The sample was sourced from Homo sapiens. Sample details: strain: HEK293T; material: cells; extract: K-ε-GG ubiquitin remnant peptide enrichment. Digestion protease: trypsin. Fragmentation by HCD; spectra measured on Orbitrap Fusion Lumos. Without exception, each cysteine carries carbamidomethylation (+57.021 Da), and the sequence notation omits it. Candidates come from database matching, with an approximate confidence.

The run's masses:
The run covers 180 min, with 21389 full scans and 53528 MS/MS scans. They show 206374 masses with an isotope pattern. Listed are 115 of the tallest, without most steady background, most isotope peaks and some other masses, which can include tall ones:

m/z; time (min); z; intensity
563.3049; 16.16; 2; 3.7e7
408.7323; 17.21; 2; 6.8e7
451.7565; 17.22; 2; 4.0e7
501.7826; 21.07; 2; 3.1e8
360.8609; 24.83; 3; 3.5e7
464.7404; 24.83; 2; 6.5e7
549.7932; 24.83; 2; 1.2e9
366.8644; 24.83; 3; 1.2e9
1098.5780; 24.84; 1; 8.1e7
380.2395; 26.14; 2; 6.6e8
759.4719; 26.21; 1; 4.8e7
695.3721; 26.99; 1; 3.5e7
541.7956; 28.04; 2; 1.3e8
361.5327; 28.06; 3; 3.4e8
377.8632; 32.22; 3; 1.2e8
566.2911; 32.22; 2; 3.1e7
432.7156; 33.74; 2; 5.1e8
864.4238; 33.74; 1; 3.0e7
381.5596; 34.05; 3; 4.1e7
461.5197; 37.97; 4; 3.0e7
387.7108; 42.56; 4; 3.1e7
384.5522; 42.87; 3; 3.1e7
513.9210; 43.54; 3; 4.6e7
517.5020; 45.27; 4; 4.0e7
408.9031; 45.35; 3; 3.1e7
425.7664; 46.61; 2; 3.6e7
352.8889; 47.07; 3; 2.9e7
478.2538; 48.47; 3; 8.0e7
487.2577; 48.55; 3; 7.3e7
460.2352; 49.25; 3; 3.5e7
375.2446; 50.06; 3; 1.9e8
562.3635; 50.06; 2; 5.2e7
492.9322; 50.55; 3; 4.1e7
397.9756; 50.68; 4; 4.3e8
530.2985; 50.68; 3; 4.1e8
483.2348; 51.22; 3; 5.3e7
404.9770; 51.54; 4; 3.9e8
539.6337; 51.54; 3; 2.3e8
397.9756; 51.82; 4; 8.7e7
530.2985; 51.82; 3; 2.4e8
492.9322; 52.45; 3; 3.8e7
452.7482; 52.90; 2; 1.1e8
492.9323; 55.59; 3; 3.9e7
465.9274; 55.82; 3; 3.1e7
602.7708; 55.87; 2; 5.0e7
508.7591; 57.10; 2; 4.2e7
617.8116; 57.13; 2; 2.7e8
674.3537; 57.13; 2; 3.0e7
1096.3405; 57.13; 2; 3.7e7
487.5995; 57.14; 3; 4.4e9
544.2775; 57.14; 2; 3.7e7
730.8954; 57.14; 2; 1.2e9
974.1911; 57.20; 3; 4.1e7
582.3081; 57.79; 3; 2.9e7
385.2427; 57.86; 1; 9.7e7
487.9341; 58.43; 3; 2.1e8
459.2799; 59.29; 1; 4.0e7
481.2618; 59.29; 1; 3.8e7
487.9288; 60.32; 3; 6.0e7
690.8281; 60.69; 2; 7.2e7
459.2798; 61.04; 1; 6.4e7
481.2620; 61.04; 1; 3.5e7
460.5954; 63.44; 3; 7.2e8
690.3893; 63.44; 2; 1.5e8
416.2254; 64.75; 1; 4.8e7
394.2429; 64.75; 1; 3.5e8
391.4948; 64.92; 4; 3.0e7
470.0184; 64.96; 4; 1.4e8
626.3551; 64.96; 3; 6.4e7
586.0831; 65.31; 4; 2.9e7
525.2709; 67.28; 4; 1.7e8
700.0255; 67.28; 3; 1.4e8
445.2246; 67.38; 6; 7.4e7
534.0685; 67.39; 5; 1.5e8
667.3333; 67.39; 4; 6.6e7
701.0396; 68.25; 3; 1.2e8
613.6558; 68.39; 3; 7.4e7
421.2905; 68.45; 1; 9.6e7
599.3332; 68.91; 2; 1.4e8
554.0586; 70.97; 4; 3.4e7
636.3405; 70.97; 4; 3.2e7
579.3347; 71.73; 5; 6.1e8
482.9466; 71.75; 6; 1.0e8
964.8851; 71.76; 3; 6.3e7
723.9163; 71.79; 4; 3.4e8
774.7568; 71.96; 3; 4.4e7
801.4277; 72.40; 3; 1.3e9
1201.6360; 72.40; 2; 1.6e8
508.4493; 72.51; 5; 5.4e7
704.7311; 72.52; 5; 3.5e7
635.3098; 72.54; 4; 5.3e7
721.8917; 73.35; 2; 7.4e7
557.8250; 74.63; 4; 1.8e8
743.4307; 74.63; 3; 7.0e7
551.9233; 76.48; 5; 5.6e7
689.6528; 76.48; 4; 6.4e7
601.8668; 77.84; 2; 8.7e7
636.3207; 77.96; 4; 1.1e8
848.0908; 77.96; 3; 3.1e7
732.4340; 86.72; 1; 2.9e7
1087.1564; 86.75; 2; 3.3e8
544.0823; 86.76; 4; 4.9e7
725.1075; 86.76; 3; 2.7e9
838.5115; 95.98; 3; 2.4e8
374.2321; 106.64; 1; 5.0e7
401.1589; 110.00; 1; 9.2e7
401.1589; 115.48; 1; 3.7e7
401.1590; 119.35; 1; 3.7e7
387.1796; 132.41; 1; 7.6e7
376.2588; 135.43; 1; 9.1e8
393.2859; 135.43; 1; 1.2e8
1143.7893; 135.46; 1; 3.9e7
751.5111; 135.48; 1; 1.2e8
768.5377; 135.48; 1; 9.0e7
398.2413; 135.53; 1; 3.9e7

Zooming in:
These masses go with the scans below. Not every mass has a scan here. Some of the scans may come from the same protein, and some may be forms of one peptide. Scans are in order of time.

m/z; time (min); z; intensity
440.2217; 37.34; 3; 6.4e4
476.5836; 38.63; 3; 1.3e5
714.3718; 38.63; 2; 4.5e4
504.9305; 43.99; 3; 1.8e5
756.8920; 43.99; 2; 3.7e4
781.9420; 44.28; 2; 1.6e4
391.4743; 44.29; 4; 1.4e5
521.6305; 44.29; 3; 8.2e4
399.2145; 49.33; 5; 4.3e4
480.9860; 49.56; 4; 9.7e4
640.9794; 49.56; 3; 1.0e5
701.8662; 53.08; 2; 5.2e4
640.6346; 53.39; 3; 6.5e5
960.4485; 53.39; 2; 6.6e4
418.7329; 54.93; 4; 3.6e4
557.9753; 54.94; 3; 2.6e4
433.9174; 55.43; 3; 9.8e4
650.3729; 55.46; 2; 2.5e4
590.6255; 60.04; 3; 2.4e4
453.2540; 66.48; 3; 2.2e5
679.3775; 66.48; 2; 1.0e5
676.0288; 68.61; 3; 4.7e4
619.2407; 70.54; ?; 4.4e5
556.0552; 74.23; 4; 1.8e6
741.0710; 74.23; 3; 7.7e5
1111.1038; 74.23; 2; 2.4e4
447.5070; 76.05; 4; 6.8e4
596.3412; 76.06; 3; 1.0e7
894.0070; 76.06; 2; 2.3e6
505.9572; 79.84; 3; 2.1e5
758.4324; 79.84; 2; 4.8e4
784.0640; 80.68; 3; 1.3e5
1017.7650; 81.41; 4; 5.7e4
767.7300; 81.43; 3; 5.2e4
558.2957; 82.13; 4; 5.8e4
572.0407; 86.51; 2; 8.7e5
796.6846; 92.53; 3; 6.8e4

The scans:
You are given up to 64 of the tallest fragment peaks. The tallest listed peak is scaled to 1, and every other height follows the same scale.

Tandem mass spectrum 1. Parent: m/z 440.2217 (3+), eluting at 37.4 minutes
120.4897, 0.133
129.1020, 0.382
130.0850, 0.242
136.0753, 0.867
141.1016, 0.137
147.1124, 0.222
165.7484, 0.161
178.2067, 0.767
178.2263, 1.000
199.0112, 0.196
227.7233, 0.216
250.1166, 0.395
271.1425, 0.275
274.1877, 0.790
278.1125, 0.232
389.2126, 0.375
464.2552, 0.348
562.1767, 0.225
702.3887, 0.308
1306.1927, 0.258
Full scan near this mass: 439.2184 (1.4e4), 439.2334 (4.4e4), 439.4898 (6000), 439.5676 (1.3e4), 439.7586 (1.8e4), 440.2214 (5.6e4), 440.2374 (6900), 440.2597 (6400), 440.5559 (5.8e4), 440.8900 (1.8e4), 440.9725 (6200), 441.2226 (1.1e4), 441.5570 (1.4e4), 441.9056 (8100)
What it could be:
#1 NYNPQAK(gg)DVR | 0.99
Protein: Centrosomal protein of 97 kDa (CEP97, Q8IW35)
Fragment ions: y2+ at 274.1877, y3+ at 389.2126, y5+ at 702.3887, y7++ at 464.2552, b2+ at 278.1125, a2+ at 250.1166, immonium Y at 136.0753

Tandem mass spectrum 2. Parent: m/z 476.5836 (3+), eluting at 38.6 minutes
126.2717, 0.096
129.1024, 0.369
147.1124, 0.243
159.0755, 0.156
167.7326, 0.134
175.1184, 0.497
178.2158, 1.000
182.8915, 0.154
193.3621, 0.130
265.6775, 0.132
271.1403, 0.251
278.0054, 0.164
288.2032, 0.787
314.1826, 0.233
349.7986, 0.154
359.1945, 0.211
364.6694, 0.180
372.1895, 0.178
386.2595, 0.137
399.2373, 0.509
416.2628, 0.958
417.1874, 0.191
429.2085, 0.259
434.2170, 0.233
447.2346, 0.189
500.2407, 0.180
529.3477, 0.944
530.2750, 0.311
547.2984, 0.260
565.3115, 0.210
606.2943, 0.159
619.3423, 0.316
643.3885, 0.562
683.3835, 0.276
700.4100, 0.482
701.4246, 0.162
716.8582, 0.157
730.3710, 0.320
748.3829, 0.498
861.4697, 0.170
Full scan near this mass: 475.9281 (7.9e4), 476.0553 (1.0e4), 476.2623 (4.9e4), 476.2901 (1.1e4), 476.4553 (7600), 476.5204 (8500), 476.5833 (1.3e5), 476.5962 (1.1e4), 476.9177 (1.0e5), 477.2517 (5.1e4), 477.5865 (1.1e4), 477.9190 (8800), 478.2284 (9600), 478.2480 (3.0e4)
What it could be:
#1 AK(gg)DANNGNLQLR | 0.99
Protein: Lupus La protein (SSB, P05455)
Fragment ions: y1+ at 175.1184, y2+ at 288.2032, y3+ at 416.2628, y4+ at 529.3477, y5+ at 643.3885, y6+ at 700.4100, y10+++ at 372.1895, b2+ at 314.1826, b3+ at 429.2085, b4+ at 500.2407, b6++ at 364.6694, y3-NH3+ at 399.2373, y6-NH3+ at 683.3835

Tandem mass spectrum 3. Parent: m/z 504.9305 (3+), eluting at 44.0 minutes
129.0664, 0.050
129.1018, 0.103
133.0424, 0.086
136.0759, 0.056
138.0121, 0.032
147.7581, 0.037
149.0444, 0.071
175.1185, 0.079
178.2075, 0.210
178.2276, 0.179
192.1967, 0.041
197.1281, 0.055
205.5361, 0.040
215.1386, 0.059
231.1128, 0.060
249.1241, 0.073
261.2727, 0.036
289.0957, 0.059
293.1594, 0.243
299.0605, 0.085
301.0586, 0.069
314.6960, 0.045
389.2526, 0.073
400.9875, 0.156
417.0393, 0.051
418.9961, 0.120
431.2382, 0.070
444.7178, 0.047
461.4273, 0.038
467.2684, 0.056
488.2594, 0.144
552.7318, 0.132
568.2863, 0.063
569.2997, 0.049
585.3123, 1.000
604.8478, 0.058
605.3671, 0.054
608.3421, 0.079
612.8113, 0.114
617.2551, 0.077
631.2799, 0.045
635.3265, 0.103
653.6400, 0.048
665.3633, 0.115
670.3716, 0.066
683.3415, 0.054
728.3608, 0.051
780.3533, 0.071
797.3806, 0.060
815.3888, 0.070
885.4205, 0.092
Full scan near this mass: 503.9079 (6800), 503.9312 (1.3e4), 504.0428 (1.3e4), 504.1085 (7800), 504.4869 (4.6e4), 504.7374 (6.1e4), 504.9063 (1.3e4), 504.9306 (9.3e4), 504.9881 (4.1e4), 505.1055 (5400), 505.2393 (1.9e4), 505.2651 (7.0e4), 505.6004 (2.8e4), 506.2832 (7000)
What it could be:
#1 ELK(gg)TDNLPNQAR | 0.90
Protein: Polypyrimidine tract-binding protein 3 (PTBP3, O95758)
Fragment ions: y1+ at 175.1185, y4+ at 488.2594, y5+ at 585.3123, y5++ at 293.1594, b6+ at 815.3888, y5-NH3+ at 568.2863, b4-NH3+ at 569.2997, b5-H2O+ at 683.3415, b6-H2O+ at 797.3806, a2+ at 215.1386

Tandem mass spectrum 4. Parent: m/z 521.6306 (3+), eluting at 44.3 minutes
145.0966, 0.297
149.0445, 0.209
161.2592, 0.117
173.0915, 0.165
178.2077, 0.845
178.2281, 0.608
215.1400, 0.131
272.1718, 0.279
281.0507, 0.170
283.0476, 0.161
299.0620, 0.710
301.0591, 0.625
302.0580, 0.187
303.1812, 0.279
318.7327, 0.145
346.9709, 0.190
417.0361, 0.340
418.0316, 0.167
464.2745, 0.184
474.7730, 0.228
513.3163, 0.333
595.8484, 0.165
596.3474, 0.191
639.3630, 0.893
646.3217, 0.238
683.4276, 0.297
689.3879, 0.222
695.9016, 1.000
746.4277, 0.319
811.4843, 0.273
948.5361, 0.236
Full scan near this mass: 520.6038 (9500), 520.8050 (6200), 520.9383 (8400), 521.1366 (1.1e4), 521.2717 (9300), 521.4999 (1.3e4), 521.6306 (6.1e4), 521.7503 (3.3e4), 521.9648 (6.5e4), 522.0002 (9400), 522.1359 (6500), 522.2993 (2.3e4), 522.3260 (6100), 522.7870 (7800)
What it could be:
#1 ATLSK(gg)HQAVQLPR | 0.99
Protein: Polypyrimidine tract-binding protein 3 (PTBP3, O95758)
Fragment ions: y2+ at 272.1718, y4+ at 513.3163, y6+ at 683.4276, y7+ at 811.4843, y8+ at 948.5361, y8++ at 474.7730, y9++ at 595.8484, y10++ at 639.3630, y11++ at 695.9016, y12++ at 746.4277, b2+ at 173.0915, a2+ at 145.0966, int(TL) at 215.1400, y9++ M+1 at 596.3474

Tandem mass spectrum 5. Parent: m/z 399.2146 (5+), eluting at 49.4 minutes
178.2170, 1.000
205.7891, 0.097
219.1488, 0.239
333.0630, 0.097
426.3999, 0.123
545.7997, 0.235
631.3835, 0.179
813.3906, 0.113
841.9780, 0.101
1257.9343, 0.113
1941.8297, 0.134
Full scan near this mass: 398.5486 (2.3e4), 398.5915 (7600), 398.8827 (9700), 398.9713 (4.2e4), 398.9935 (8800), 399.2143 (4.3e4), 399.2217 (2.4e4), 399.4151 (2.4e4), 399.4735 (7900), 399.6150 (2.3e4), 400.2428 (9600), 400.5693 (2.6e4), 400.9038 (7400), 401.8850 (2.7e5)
What it could be:
#1 SKAELMEISEDKTK(gg)IR | 0.55
#2 anything else | 0.45
Protein: Lupus La protein (SSB, P05455), if the peptide is right
Fragment ions: y4+ at 631.3835, y8++ at 545.7997

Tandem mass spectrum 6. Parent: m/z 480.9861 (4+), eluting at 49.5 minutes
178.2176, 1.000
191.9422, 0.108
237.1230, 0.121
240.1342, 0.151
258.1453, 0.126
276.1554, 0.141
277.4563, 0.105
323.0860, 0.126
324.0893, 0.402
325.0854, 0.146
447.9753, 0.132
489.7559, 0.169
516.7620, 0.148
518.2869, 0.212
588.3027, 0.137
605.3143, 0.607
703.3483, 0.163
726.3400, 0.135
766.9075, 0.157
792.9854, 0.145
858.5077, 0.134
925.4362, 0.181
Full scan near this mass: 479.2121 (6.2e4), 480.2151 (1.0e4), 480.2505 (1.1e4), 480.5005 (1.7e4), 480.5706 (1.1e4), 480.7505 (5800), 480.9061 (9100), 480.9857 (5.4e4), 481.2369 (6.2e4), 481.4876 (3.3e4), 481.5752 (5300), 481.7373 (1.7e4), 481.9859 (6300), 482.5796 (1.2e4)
What it could be:
#1 QKLEEDAEMK(gg)SLEEK | 0.90
Protein: Lupus La protein (SSB, P05455)
Fragment ions: y2+ at 276.1554, y4+ at 518.2869, y5+ at 605.3143, y7++ at 489.7559, y2-H2O+ at 258.1453, b2-NH3+ at 240.1342, b6-NH3+ at 726.3400, b8-H2O+ at 925.4362

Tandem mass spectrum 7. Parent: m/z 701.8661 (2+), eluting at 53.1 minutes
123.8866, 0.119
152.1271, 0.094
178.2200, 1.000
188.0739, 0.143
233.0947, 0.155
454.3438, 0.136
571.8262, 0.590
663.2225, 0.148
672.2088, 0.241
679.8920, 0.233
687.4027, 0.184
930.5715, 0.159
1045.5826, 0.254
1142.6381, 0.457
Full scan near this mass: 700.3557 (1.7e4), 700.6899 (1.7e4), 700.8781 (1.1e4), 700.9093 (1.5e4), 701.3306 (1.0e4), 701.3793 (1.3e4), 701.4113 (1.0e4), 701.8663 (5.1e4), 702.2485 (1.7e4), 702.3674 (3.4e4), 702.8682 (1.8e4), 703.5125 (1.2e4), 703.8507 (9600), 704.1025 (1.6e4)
What it could be:
#1 MEPDETVK(gg)VLK | 0.70
#2 MEPDETVKVLK(gg) | 0.20
Too few site-determining ions to place the modification firmly.
Protein: UV excision repair protein RAD23 homolog A (RAD23A, P54725)
Fragment ions for the first candidate: y7+ at 930.5715, y8+ at 1045.5826, y9+ at 1142.6381, y9++ at 571.8262, a2+ at 233.0947

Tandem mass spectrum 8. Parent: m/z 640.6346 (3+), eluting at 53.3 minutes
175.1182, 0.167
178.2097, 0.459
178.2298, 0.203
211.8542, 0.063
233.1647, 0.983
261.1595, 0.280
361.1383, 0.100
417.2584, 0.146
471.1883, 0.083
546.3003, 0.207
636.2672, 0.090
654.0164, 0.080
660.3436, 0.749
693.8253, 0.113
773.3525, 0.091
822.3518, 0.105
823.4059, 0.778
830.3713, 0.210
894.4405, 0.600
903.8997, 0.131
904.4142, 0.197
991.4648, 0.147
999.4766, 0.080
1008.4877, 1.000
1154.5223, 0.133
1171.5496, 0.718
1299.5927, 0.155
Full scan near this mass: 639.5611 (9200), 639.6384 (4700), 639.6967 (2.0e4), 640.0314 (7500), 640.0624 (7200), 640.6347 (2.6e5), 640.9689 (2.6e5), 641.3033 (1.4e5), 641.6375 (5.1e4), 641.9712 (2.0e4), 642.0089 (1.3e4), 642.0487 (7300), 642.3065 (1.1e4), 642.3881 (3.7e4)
What it could be:
#1 IFGTDSQYNAYNEK(gg)R | 0.99
Protein: Methylsterol monooxygenase 1 (MSMO1, Q15800)
Fragment ions: y1+ at 175.1182, y2+ at 417.2584, y3+ at 546.3003, y4+ at 660.3436, y5+ at 823.4059, y6+ at 894.4405, y7+ at 1008.4877, y8+ at 1171.5496, y10++ at 693.8253, y13++ at 830.3713, y14++ at 903.8997, b2+ at 261.1595, y7-NH3+ at 991.4648, y8-NH3+ at 1154.5223, a2+ at 233.1647, int(GTDS) at 361.1383

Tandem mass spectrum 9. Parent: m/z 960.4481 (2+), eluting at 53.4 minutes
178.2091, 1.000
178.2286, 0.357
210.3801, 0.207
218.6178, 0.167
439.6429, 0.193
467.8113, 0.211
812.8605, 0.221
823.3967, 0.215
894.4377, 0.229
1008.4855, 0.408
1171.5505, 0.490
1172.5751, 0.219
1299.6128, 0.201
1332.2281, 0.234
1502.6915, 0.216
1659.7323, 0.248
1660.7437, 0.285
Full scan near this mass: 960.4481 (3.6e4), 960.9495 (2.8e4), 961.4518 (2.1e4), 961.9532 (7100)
The same neutral mass as scan 8, at another charge and at about the same time. The peaks in common include scan 8's y5+, y6+, y7+ and y8+.
What it could be:
#1 IFGTDSQYNAYNEK(gg)R | 0.90
Protein: Methylsterol monooxygenase 1 (MSMO1, Q15800)
Fragment ions: y5+ at 823.3967, y6+ at 894.4377, y7+ at 1008.4855, y8+ at 1171.5505, y9+ at 1299.6128, y13+ at 1659.7323, y13+ M+1 at 1660.7437

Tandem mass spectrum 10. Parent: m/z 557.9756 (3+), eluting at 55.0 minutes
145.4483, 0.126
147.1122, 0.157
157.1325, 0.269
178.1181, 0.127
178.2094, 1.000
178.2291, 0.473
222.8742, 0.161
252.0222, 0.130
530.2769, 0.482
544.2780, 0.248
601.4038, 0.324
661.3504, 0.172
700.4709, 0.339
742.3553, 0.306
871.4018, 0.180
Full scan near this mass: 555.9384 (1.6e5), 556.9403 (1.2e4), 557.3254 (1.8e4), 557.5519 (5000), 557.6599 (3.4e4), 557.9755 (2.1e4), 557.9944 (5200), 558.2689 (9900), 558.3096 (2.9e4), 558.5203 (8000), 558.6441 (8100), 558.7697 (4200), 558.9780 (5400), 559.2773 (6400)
What it could be:
#1 IRMEPDETVK(gg)VLK | 0.98
Protein: UV excision repair protein RAD23 homolog A (RAD23A, P54725)
Fragment ions: y1+ at 147.1122, y4+ at 601.4038, y5+ at 700.4709, b4+ at 530.2769, b6+ at 742.3553, b7+ at 871.4018

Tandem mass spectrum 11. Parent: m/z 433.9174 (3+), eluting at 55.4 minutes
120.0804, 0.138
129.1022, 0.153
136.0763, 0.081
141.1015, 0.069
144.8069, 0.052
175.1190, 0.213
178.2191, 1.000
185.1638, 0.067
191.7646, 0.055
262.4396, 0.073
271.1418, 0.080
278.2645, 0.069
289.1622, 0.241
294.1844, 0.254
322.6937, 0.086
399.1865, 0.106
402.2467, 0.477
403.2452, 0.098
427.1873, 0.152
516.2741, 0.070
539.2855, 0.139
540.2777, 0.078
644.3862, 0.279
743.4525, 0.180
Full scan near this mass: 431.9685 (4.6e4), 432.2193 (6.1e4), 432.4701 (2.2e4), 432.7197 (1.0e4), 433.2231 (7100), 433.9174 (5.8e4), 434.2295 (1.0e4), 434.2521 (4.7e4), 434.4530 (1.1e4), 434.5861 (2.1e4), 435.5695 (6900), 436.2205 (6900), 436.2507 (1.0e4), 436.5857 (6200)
What it could be:
#1 QSDLLVK(gg)LNR | 0.99
Protein: Exosome complex component RRP45 (EXOSC9, Q06265)
Fragment ions: y1+ at 175.1190, y2+ at 289.1622, y3+ at 402.2467, y4+ at 644.3862, y4++ at 322.6937, y5+ at 743.4525, b4-NH3+ at 427.1873, b5-H2O+ at 539.2855

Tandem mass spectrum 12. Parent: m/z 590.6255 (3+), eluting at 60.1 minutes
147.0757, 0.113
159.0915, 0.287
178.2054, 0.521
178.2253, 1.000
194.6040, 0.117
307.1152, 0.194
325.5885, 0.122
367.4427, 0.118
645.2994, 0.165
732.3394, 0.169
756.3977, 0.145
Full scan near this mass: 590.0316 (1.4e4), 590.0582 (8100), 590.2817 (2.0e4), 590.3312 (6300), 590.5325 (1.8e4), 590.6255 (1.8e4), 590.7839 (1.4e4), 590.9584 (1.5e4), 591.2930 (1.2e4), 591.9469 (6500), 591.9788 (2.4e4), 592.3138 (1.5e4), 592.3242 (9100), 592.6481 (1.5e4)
What it could be:
#1 K(gg)ASPPSGLWSPAYASH | 0.60
#2 anything else | 0.40
Protein: Nuclear pore membrane glycoprotein 210 (NUP210, Q8TEM1), if the peptide is right
Fragment ions: y6+ at 645.2994, y7+ at 732.3394, immonium W at 159.0915

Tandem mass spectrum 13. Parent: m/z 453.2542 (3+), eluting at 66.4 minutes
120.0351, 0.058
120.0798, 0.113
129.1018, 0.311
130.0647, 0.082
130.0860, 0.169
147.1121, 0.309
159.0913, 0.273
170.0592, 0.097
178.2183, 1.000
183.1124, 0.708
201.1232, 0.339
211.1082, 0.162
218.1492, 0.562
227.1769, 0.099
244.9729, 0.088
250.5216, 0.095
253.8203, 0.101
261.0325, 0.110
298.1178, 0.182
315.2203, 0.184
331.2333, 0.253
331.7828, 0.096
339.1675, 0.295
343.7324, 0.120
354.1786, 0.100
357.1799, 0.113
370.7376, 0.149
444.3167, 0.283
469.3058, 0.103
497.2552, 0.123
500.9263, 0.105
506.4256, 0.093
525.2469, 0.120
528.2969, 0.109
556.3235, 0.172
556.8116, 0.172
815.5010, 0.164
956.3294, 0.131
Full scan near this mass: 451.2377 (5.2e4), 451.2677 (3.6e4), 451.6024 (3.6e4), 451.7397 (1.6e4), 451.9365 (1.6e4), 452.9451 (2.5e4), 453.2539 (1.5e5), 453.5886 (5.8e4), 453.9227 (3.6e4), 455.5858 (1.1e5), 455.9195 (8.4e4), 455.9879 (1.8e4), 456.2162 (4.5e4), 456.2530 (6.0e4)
What it could be:
#1 EVQWEK(gg)LIAK | 0.99
Protein: Focadhesin (FOCAD, Q5VW36)
Fragment ions: y1+ at 147.1121, y2+ at 218.1492, y3+ at 331.2333, y4+ at 444.3167, y5++ at 343.7324, y6+ at 815.5010, b3+ at 357.1799, y1-H2O+ at 129.1018, y1-NH3+ at 130.0860, y8-H2O++ at 556.3235, y8-NH3++ at 556.8116, b2-H2O+ at 211.1082, b3-H2O+ at 339.1675, b4-H2O+ at 525.2469, a2+ at 201.1232, int(LI) at 227.1769, immonium W at 159.0913

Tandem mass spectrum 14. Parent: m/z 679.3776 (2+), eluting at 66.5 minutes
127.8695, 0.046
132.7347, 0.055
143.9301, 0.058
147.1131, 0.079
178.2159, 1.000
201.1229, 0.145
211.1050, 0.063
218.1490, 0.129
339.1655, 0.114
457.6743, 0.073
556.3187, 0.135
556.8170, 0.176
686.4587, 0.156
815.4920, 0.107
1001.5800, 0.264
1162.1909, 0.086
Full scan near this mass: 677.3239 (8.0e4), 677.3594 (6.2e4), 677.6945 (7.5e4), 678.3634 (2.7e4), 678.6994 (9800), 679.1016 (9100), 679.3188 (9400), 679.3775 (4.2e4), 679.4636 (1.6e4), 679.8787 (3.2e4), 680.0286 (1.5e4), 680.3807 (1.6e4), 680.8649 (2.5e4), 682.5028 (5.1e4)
The same neutral mass as scan 13, at another charge and at about the same time. Recurring here: scan 13's y1+, y2+ and y6+.
What it could be:
#1 EVQWEK(gg)LIAK | 0.99
Protein: Focadhesin (FOCAD, Q5VW36)
Fragment ions: y1+ at 147.1131, y2+ at 218.1490, y5+ at 686.4587, y6+ at 815.4920, y7+ at 1001.5800, y8-H2O++ at 556.3187, y8-NH3++ at 556.8170, b2-H2O+ at 211.1050, b3-H2O+ at 339.1655, a2+ at 201.1229

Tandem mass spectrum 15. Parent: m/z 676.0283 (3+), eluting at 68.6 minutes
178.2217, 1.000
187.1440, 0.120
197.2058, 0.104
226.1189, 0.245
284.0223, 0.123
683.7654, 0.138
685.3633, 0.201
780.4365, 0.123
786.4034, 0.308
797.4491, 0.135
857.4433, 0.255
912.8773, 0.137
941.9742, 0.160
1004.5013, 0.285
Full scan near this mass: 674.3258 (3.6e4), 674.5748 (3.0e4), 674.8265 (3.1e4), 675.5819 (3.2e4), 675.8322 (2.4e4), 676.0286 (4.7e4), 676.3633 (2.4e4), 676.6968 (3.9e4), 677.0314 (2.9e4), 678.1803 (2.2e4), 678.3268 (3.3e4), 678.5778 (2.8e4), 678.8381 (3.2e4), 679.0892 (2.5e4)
What it could be:
#1 QAIK(gg)ELPQFATGENLPR | 0.90
Protein: Apoptosis inhibitor 5 (API5, Q9BZZ5)
Fragment ions: y6+ at 685.3633, y7+ at 786.4034, y8+ at 857.4433, y9+ at 1004.5013, b6+ at 797.4491, b6-NH3+ at 780.4365

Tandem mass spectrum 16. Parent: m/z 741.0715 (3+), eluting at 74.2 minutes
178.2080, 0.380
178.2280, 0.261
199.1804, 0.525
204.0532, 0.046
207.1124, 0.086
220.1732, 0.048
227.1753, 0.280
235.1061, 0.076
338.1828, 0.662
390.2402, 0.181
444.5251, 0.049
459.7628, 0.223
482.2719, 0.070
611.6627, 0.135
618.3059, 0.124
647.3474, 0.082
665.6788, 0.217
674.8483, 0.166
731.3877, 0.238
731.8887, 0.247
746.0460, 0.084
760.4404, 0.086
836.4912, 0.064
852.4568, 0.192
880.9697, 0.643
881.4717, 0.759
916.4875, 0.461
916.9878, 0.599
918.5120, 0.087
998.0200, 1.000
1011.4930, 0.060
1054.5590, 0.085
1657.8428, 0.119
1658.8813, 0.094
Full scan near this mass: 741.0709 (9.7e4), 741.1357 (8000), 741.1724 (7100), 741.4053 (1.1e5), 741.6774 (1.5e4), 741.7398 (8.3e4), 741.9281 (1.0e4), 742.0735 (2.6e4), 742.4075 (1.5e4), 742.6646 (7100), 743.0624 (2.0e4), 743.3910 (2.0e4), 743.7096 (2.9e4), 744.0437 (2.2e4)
What it could be:
#1 LIYAGK(gg)ILSDDVPIRDYR | 0.99
Protein: UV excision repair protein RAD23 homolog A (RAD23A, P54725)
Fragment ions: y2+ at 338.1828, y7+ at 918.5120, y7++ at 459.7628, y10++ at 618.3059, y11++ at 674.8483, y12++ at 731.3877, y13++ at 852.4568, y14++ at 880.9697, y15++ at 916.4875, y16++ at 998.0200, y16+++ at 665.6788, y17++ at 1054.5590, b2+ at 227.1753, b3+ at 390.2402, b6+ at 760.4404, a2+ at 199.1804, int(YA-CO) at 207.1124, int(YA) at 235.1061, int(PIRD) at 482.2719, y12++ M+1 at 731.8887, y14++ M+1 at 881.4717, y15++ M+1 at 916.9878

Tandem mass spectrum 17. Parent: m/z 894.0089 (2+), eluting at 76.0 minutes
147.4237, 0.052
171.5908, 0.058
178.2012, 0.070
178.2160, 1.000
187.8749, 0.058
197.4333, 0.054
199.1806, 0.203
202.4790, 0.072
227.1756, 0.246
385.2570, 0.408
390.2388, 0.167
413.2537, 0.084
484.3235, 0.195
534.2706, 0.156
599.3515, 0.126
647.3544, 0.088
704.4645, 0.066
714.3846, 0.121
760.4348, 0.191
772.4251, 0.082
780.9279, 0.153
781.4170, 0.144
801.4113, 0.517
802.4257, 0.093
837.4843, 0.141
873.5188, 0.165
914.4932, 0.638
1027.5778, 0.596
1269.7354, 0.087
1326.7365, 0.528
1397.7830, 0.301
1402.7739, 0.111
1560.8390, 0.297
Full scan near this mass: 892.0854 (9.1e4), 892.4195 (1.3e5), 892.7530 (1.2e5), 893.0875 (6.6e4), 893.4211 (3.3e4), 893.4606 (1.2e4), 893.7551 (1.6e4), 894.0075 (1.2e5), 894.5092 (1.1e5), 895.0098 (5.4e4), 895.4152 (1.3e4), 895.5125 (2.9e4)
Against scan 16, the neutral mass is about 434.19 Da lighter. Recurring here: scan 16's b2+, b3+ and b6+. Shifted by that mass, divided by the ion's charge: that scan's y7+ to 484.3235 (y4+ here), y16++ to 780.9279 (y13++ here).
What it could be:
#1 LIYAGK(gg)ILSDDVPIR | 0.99
Protein: UV excision repair protein RAD23 homolog A (RAD23A, P54725)
Fragment ions: y3+ at 385.2570, y4+ at 484.3235, y5+ at 599.3515, y6+ at 714.3846, y7+ at 801.4113, y8+ at 914.4932, y9+ at 1027.5778, y11+ at 1326.7365, y12+ at 1397.7830, y13+ at 1560.8390, y13++ at 780.9279, b2+ at 227.1756, b3+ at 390.2388, b6+ at 760.4348, b7+ at 873.5188, a2+ at 199.1806, int(GK(gg)I) at 413.2537, int(YAGK(gg)) at 534.2706

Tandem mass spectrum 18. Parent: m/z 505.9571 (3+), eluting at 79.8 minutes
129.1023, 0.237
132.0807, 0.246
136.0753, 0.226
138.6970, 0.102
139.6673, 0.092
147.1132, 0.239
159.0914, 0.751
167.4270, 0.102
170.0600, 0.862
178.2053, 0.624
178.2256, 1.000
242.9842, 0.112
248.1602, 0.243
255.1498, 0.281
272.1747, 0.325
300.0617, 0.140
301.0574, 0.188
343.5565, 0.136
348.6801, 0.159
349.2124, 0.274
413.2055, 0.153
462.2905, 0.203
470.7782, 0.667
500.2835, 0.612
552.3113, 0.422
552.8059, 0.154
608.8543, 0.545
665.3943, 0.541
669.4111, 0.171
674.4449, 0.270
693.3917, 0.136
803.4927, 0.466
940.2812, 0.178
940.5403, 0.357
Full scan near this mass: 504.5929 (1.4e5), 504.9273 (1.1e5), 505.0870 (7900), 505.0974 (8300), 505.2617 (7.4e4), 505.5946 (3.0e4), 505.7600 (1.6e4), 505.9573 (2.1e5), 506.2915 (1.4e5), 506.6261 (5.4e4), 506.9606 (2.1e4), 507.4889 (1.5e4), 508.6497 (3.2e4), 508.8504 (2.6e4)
What it could be:
#1 WLLYHELVLTTK | 0.99
Protein: Pre-mRNA-splicing factor ATP-dependent RNA helicase DHX16 (DHX16, O60231)
Fragment ions: y1+ at 147.1132, y2+ at 248.1602, y3+ at 349.2124, y4+ at 462.2905, y6+ at 674.4449, y7+ at 803.4927, y8+ at 940.5403, y8++ at 470.7782, y9++ at 552.3113, y10++ at 608.8543, y11++ at 665.3943, y1-H2O+ at 129.1023, a2+ at 272.1747, precursor-NH3+++ at 500.2835, immonium Y at 136.0753, immonium W at 159.0914

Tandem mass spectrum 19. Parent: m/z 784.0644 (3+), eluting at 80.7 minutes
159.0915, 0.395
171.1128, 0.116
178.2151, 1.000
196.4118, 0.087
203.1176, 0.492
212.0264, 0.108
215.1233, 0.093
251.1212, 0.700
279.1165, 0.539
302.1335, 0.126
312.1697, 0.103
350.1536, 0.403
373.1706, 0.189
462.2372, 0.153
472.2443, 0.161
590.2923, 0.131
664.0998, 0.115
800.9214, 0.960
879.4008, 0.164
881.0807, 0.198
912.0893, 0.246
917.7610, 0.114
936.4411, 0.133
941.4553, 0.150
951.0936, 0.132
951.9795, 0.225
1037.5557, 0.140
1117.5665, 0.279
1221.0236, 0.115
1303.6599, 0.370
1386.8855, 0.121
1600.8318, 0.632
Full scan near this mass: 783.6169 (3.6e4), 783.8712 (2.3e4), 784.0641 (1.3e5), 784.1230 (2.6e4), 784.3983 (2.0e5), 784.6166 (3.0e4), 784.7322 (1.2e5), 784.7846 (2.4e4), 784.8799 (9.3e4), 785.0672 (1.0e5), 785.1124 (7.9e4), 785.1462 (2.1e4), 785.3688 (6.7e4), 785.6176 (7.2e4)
What it could be:
#1 FMAVSDVPSLSVGK(gg)EVQWEK | 0.90
Protein: Focadhesin (FOCAD, Q5VW36)
Fragment ions: y3+ at 462.2372, y4+ at 590.2923, y8+ at 1117.5665, y10+ at 1303.6599, y13+ at 1600.8318, y13++ at 800.9214, b2+ at 279.1165, b3+ at 350.1536, a2+ at 251.1212, int(AV) at 171.1128, int(VSD) at 302.1335, int(AVSD) at 373.1706, immonium W at 159.0915

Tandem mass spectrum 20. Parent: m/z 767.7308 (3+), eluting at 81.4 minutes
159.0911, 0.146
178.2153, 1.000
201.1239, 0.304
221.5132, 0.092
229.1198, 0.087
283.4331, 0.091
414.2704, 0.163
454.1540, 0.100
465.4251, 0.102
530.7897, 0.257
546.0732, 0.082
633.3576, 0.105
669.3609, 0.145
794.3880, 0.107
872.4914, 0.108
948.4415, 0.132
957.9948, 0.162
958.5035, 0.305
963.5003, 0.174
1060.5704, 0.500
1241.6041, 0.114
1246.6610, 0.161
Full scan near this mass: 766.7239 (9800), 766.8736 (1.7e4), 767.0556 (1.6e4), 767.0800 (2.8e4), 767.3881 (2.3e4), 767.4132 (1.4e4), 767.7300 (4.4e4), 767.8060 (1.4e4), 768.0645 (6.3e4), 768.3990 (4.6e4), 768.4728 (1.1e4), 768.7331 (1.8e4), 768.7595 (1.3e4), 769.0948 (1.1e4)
What it could be:
#1 DLGTPSEK(gg)IWPGYSELPAVK | 0.90
Protein: Cyclin-dependent kinase 11B (CDK11B, P21127)
Fragment ions: y4+ at 414.2704, y9+ at 963.5003, y10+ at 1060.5704, y10++ at 530.7897, y11+ at 1246.6610, y16++ at 957.9948, b2+ at 229.1198, b10+ at 1241.6041, a2+ at 201.1239, int(PSEK(gg)I) at 669.3609, immonium W at 159.0911, y16++ M+1 at 958.5035

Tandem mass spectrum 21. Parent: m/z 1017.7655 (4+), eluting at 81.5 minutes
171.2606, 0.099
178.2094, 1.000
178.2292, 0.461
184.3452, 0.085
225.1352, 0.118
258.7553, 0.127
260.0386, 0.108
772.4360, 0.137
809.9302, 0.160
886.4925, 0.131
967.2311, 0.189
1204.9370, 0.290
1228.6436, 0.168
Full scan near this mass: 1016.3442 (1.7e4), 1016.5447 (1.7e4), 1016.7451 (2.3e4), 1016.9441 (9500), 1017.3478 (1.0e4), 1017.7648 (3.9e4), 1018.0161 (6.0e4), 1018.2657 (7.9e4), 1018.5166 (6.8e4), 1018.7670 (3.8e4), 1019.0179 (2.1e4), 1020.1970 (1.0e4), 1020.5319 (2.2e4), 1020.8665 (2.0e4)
What it could be:
#1 VSQAAADLK(gg)QFCLQNAQHDPLLTGVSSSTNPFRPQK | 0.60
#2 anything else | 0.40
Protein: Guanine nucleotide-binding protein G(I)/G(S)/G(O) subunit gamma-5 (GNG5, P63218) (or a close relative), if the peptide is right
Fragment ions: y6+ at 772.4360, y7+ at 886.4925, y15++ at 809.9302

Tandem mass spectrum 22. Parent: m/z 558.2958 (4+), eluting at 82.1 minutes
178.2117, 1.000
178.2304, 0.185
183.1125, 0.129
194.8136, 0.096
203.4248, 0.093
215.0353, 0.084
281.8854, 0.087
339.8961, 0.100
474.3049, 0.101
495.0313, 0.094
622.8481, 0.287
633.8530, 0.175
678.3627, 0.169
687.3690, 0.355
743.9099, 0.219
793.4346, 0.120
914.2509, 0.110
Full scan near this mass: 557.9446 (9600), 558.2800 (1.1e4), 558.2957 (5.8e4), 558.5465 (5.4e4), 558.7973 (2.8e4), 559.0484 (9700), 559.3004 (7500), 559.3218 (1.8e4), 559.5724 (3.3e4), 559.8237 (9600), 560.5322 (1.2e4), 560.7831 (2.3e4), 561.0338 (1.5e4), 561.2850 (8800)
What it could be:
#1 EVTWEVLEGEVEKEALK(gg)K | 0.30
#2 EVTWEVLEGEVEK(gg)EALKK | 0.25
#3 EVTWEVLEGEVEKEALKK(gg) | 0.05
#4 anything else | 0.40
Too few site-determining ions to place the modification firmly.
Protein: Lupus La protein (SSB, P05455), if the peptide is right
Fragment ions for the first candidate: y10++ at 622.8481, y11++ at 687.3690, y12++ at 743.9099, y13++ at 793.4346, y11-H2O++ at 678.3627

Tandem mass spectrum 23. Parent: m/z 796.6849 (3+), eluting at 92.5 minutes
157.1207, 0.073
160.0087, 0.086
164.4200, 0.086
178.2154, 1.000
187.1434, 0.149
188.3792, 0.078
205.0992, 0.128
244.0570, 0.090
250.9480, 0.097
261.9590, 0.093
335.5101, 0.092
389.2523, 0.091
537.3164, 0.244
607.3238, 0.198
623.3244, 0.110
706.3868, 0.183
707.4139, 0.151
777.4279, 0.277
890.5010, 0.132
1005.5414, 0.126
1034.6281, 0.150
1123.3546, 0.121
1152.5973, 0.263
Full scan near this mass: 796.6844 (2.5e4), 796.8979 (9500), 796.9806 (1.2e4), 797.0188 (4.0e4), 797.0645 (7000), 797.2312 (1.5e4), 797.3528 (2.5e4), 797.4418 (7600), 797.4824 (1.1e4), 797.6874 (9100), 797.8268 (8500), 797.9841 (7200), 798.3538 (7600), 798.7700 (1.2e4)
What it could be:
#1 TMCECYDYLFDIAVSMK(gg)K | 0.90
Protein: Methylthioribulose-1-phosphate dehydratase (APIP, Q96GX9)
Fragment ions: y2+ at 389.2523, y4+ at 607.3238, y5+ at 706.3868, y6+ at 777.4279, y7+ at 890.5010, y8+ at 1005.5414, y9+ at 1152.5973, b8+ at 1123.3546, a2+ at 205.0992

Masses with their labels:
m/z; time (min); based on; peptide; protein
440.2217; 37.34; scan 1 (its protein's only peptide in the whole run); NYNPQAK(gg)DVR; CEP97 (rests on one peptide)
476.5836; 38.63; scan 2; AK(gg)DANNGNLQLR; SSB
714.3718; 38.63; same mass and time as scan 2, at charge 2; AK(gg)DANNGNLQLR; SSB
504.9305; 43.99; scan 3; ELK(gg)TDNLPNQAR; PTBP3
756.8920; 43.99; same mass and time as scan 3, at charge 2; ELK(gg)TDNLPNQAR; PTBP3
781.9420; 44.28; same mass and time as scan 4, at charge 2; ATLSK(gg)HQAVQLPR; PTBP3
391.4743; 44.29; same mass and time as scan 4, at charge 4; ATLSK(gg)HQAVQLPR; PTBP3
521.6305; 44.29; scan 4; ATLSK(gg)HQAVQLPR; PTBP3
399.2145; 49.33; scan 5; SKAELMEISEDKTK(gg)IR (uncertain); SSB, if the peptide is right
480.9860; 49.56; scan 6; QKLEEDAEMK(gg)SLEEK; SSB
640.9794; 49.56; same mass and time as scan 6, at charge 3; QKLEEDAEMK(gg)SLEEK; SSB
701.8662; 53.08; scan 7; MEPDETVK(gg)VLK (site uncertain); RAD23A
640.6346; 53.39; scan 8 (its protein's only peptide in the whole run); IFGTDSQYNAYNEK(gg)R; MSMO1 (rests on one peptide)
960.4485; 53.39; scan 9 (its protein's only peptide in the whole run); IFGTDSQYNAYNEK(gg)R; MSMO1 (rests on one peptide)
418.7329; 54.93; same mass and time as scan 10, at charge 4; IRMEPDETVK(gg)VLK; RAD23A
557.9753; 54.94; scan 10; IRMEPDETVK(gg)VLK; RAD23A
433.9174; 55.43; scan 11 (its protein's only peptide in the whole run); QSDLLVK(gg)LNR; EXOSC9 (rests on one peptide)
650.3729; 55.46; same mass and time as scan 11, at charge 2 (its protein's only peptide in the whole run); QSDLLVK(gg)LNR; EXOSC9 (rests on one peptide)
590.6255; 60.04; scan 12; K(gg)ASPPSGLWSPAYASH (uncertain); NUP210, if the peptide is right
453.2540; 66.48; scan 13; EVQWEK(gg)LIAK; FOCAD
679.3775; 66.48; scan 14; EVQWEK(gg)LIAK; FOCAD
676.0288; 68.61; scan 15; QAIK(gg)ELPQFATGENLPR; API5
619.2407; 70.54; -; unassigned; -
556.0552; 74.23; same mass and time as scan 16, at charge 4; LIYAGK(gg)ILSDDVPIRDYR; RAD23A
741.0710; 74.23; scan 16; LIYAGK(gg)ILSDDVPIRDYR; RAD23A
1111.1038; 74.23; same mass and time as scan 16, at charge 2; LIYAGK(gg)ILSDDVPIRDYR; RAD23A
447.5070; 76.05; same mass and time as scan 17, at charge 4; LIYAGK(gg)ILSDDVPIR; RAD23A
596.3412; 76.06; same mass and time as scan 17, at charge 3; LIYAGK(gg)ILSDDVPIR; RAD23A
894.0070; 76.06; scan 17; LIYAGK(gg)ILSDDVPIR; RAD23A
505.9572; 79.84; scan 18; WLLYHELVLTTK; DHX16
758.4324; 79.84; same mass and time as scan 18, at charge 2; WLLYHELVLTTK; DHX16
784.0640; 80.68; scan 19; FMAVSDVPSLSVGK(gg)EVQWEK; FOCAD
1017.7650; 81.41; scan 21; VSQAAADLK(gg)QFCLQNAQHDPLLTGVSSSTNPFRPQK (uncertain); GNG5 (or a close relative), if the peptide is right
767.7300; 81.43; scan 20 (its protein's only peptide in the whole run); DLGTPSEK(gg)IWPGYSELPAVK; CDK11B (rests on one peptide)
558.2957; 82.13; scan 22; EVTWEVLEGEVEKEALK(gg)K (only a guess); SSB, if the peptide is right
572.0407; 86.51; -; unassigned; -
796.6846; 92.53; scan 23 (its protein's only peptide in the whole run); TMCECYDYLFDIAVSMK(gg)K; APIP (rests on one peptide)

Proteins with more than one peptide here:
- Scans 2 and 6: 2 peptides of Lupus La protein (SSB, P05455). These scans cover residues 215-229 and 286-297 of its 408 residues. Scans 5 and 22 may belong here too.
- Scans 3 and 4: 2 peptides of Polypyrimidine tract-binding protein 3 (PTBP3, O95758). These scans cover residues 135-146 and 427-439 of its 552 residues.
- Scans 7, 10, 16 and 17: 4 peptides of UV excision repair protein RAD23 homolog A (RAD23A, P54725). These scans cover residues 17-29 and 48-65 of its 363 residues.
- Scans 13, 14 and 19: 2 peptides of Focadhesin (FOCAD, Q5VW36). These scans cover residues 564-587 of its 1801 residues.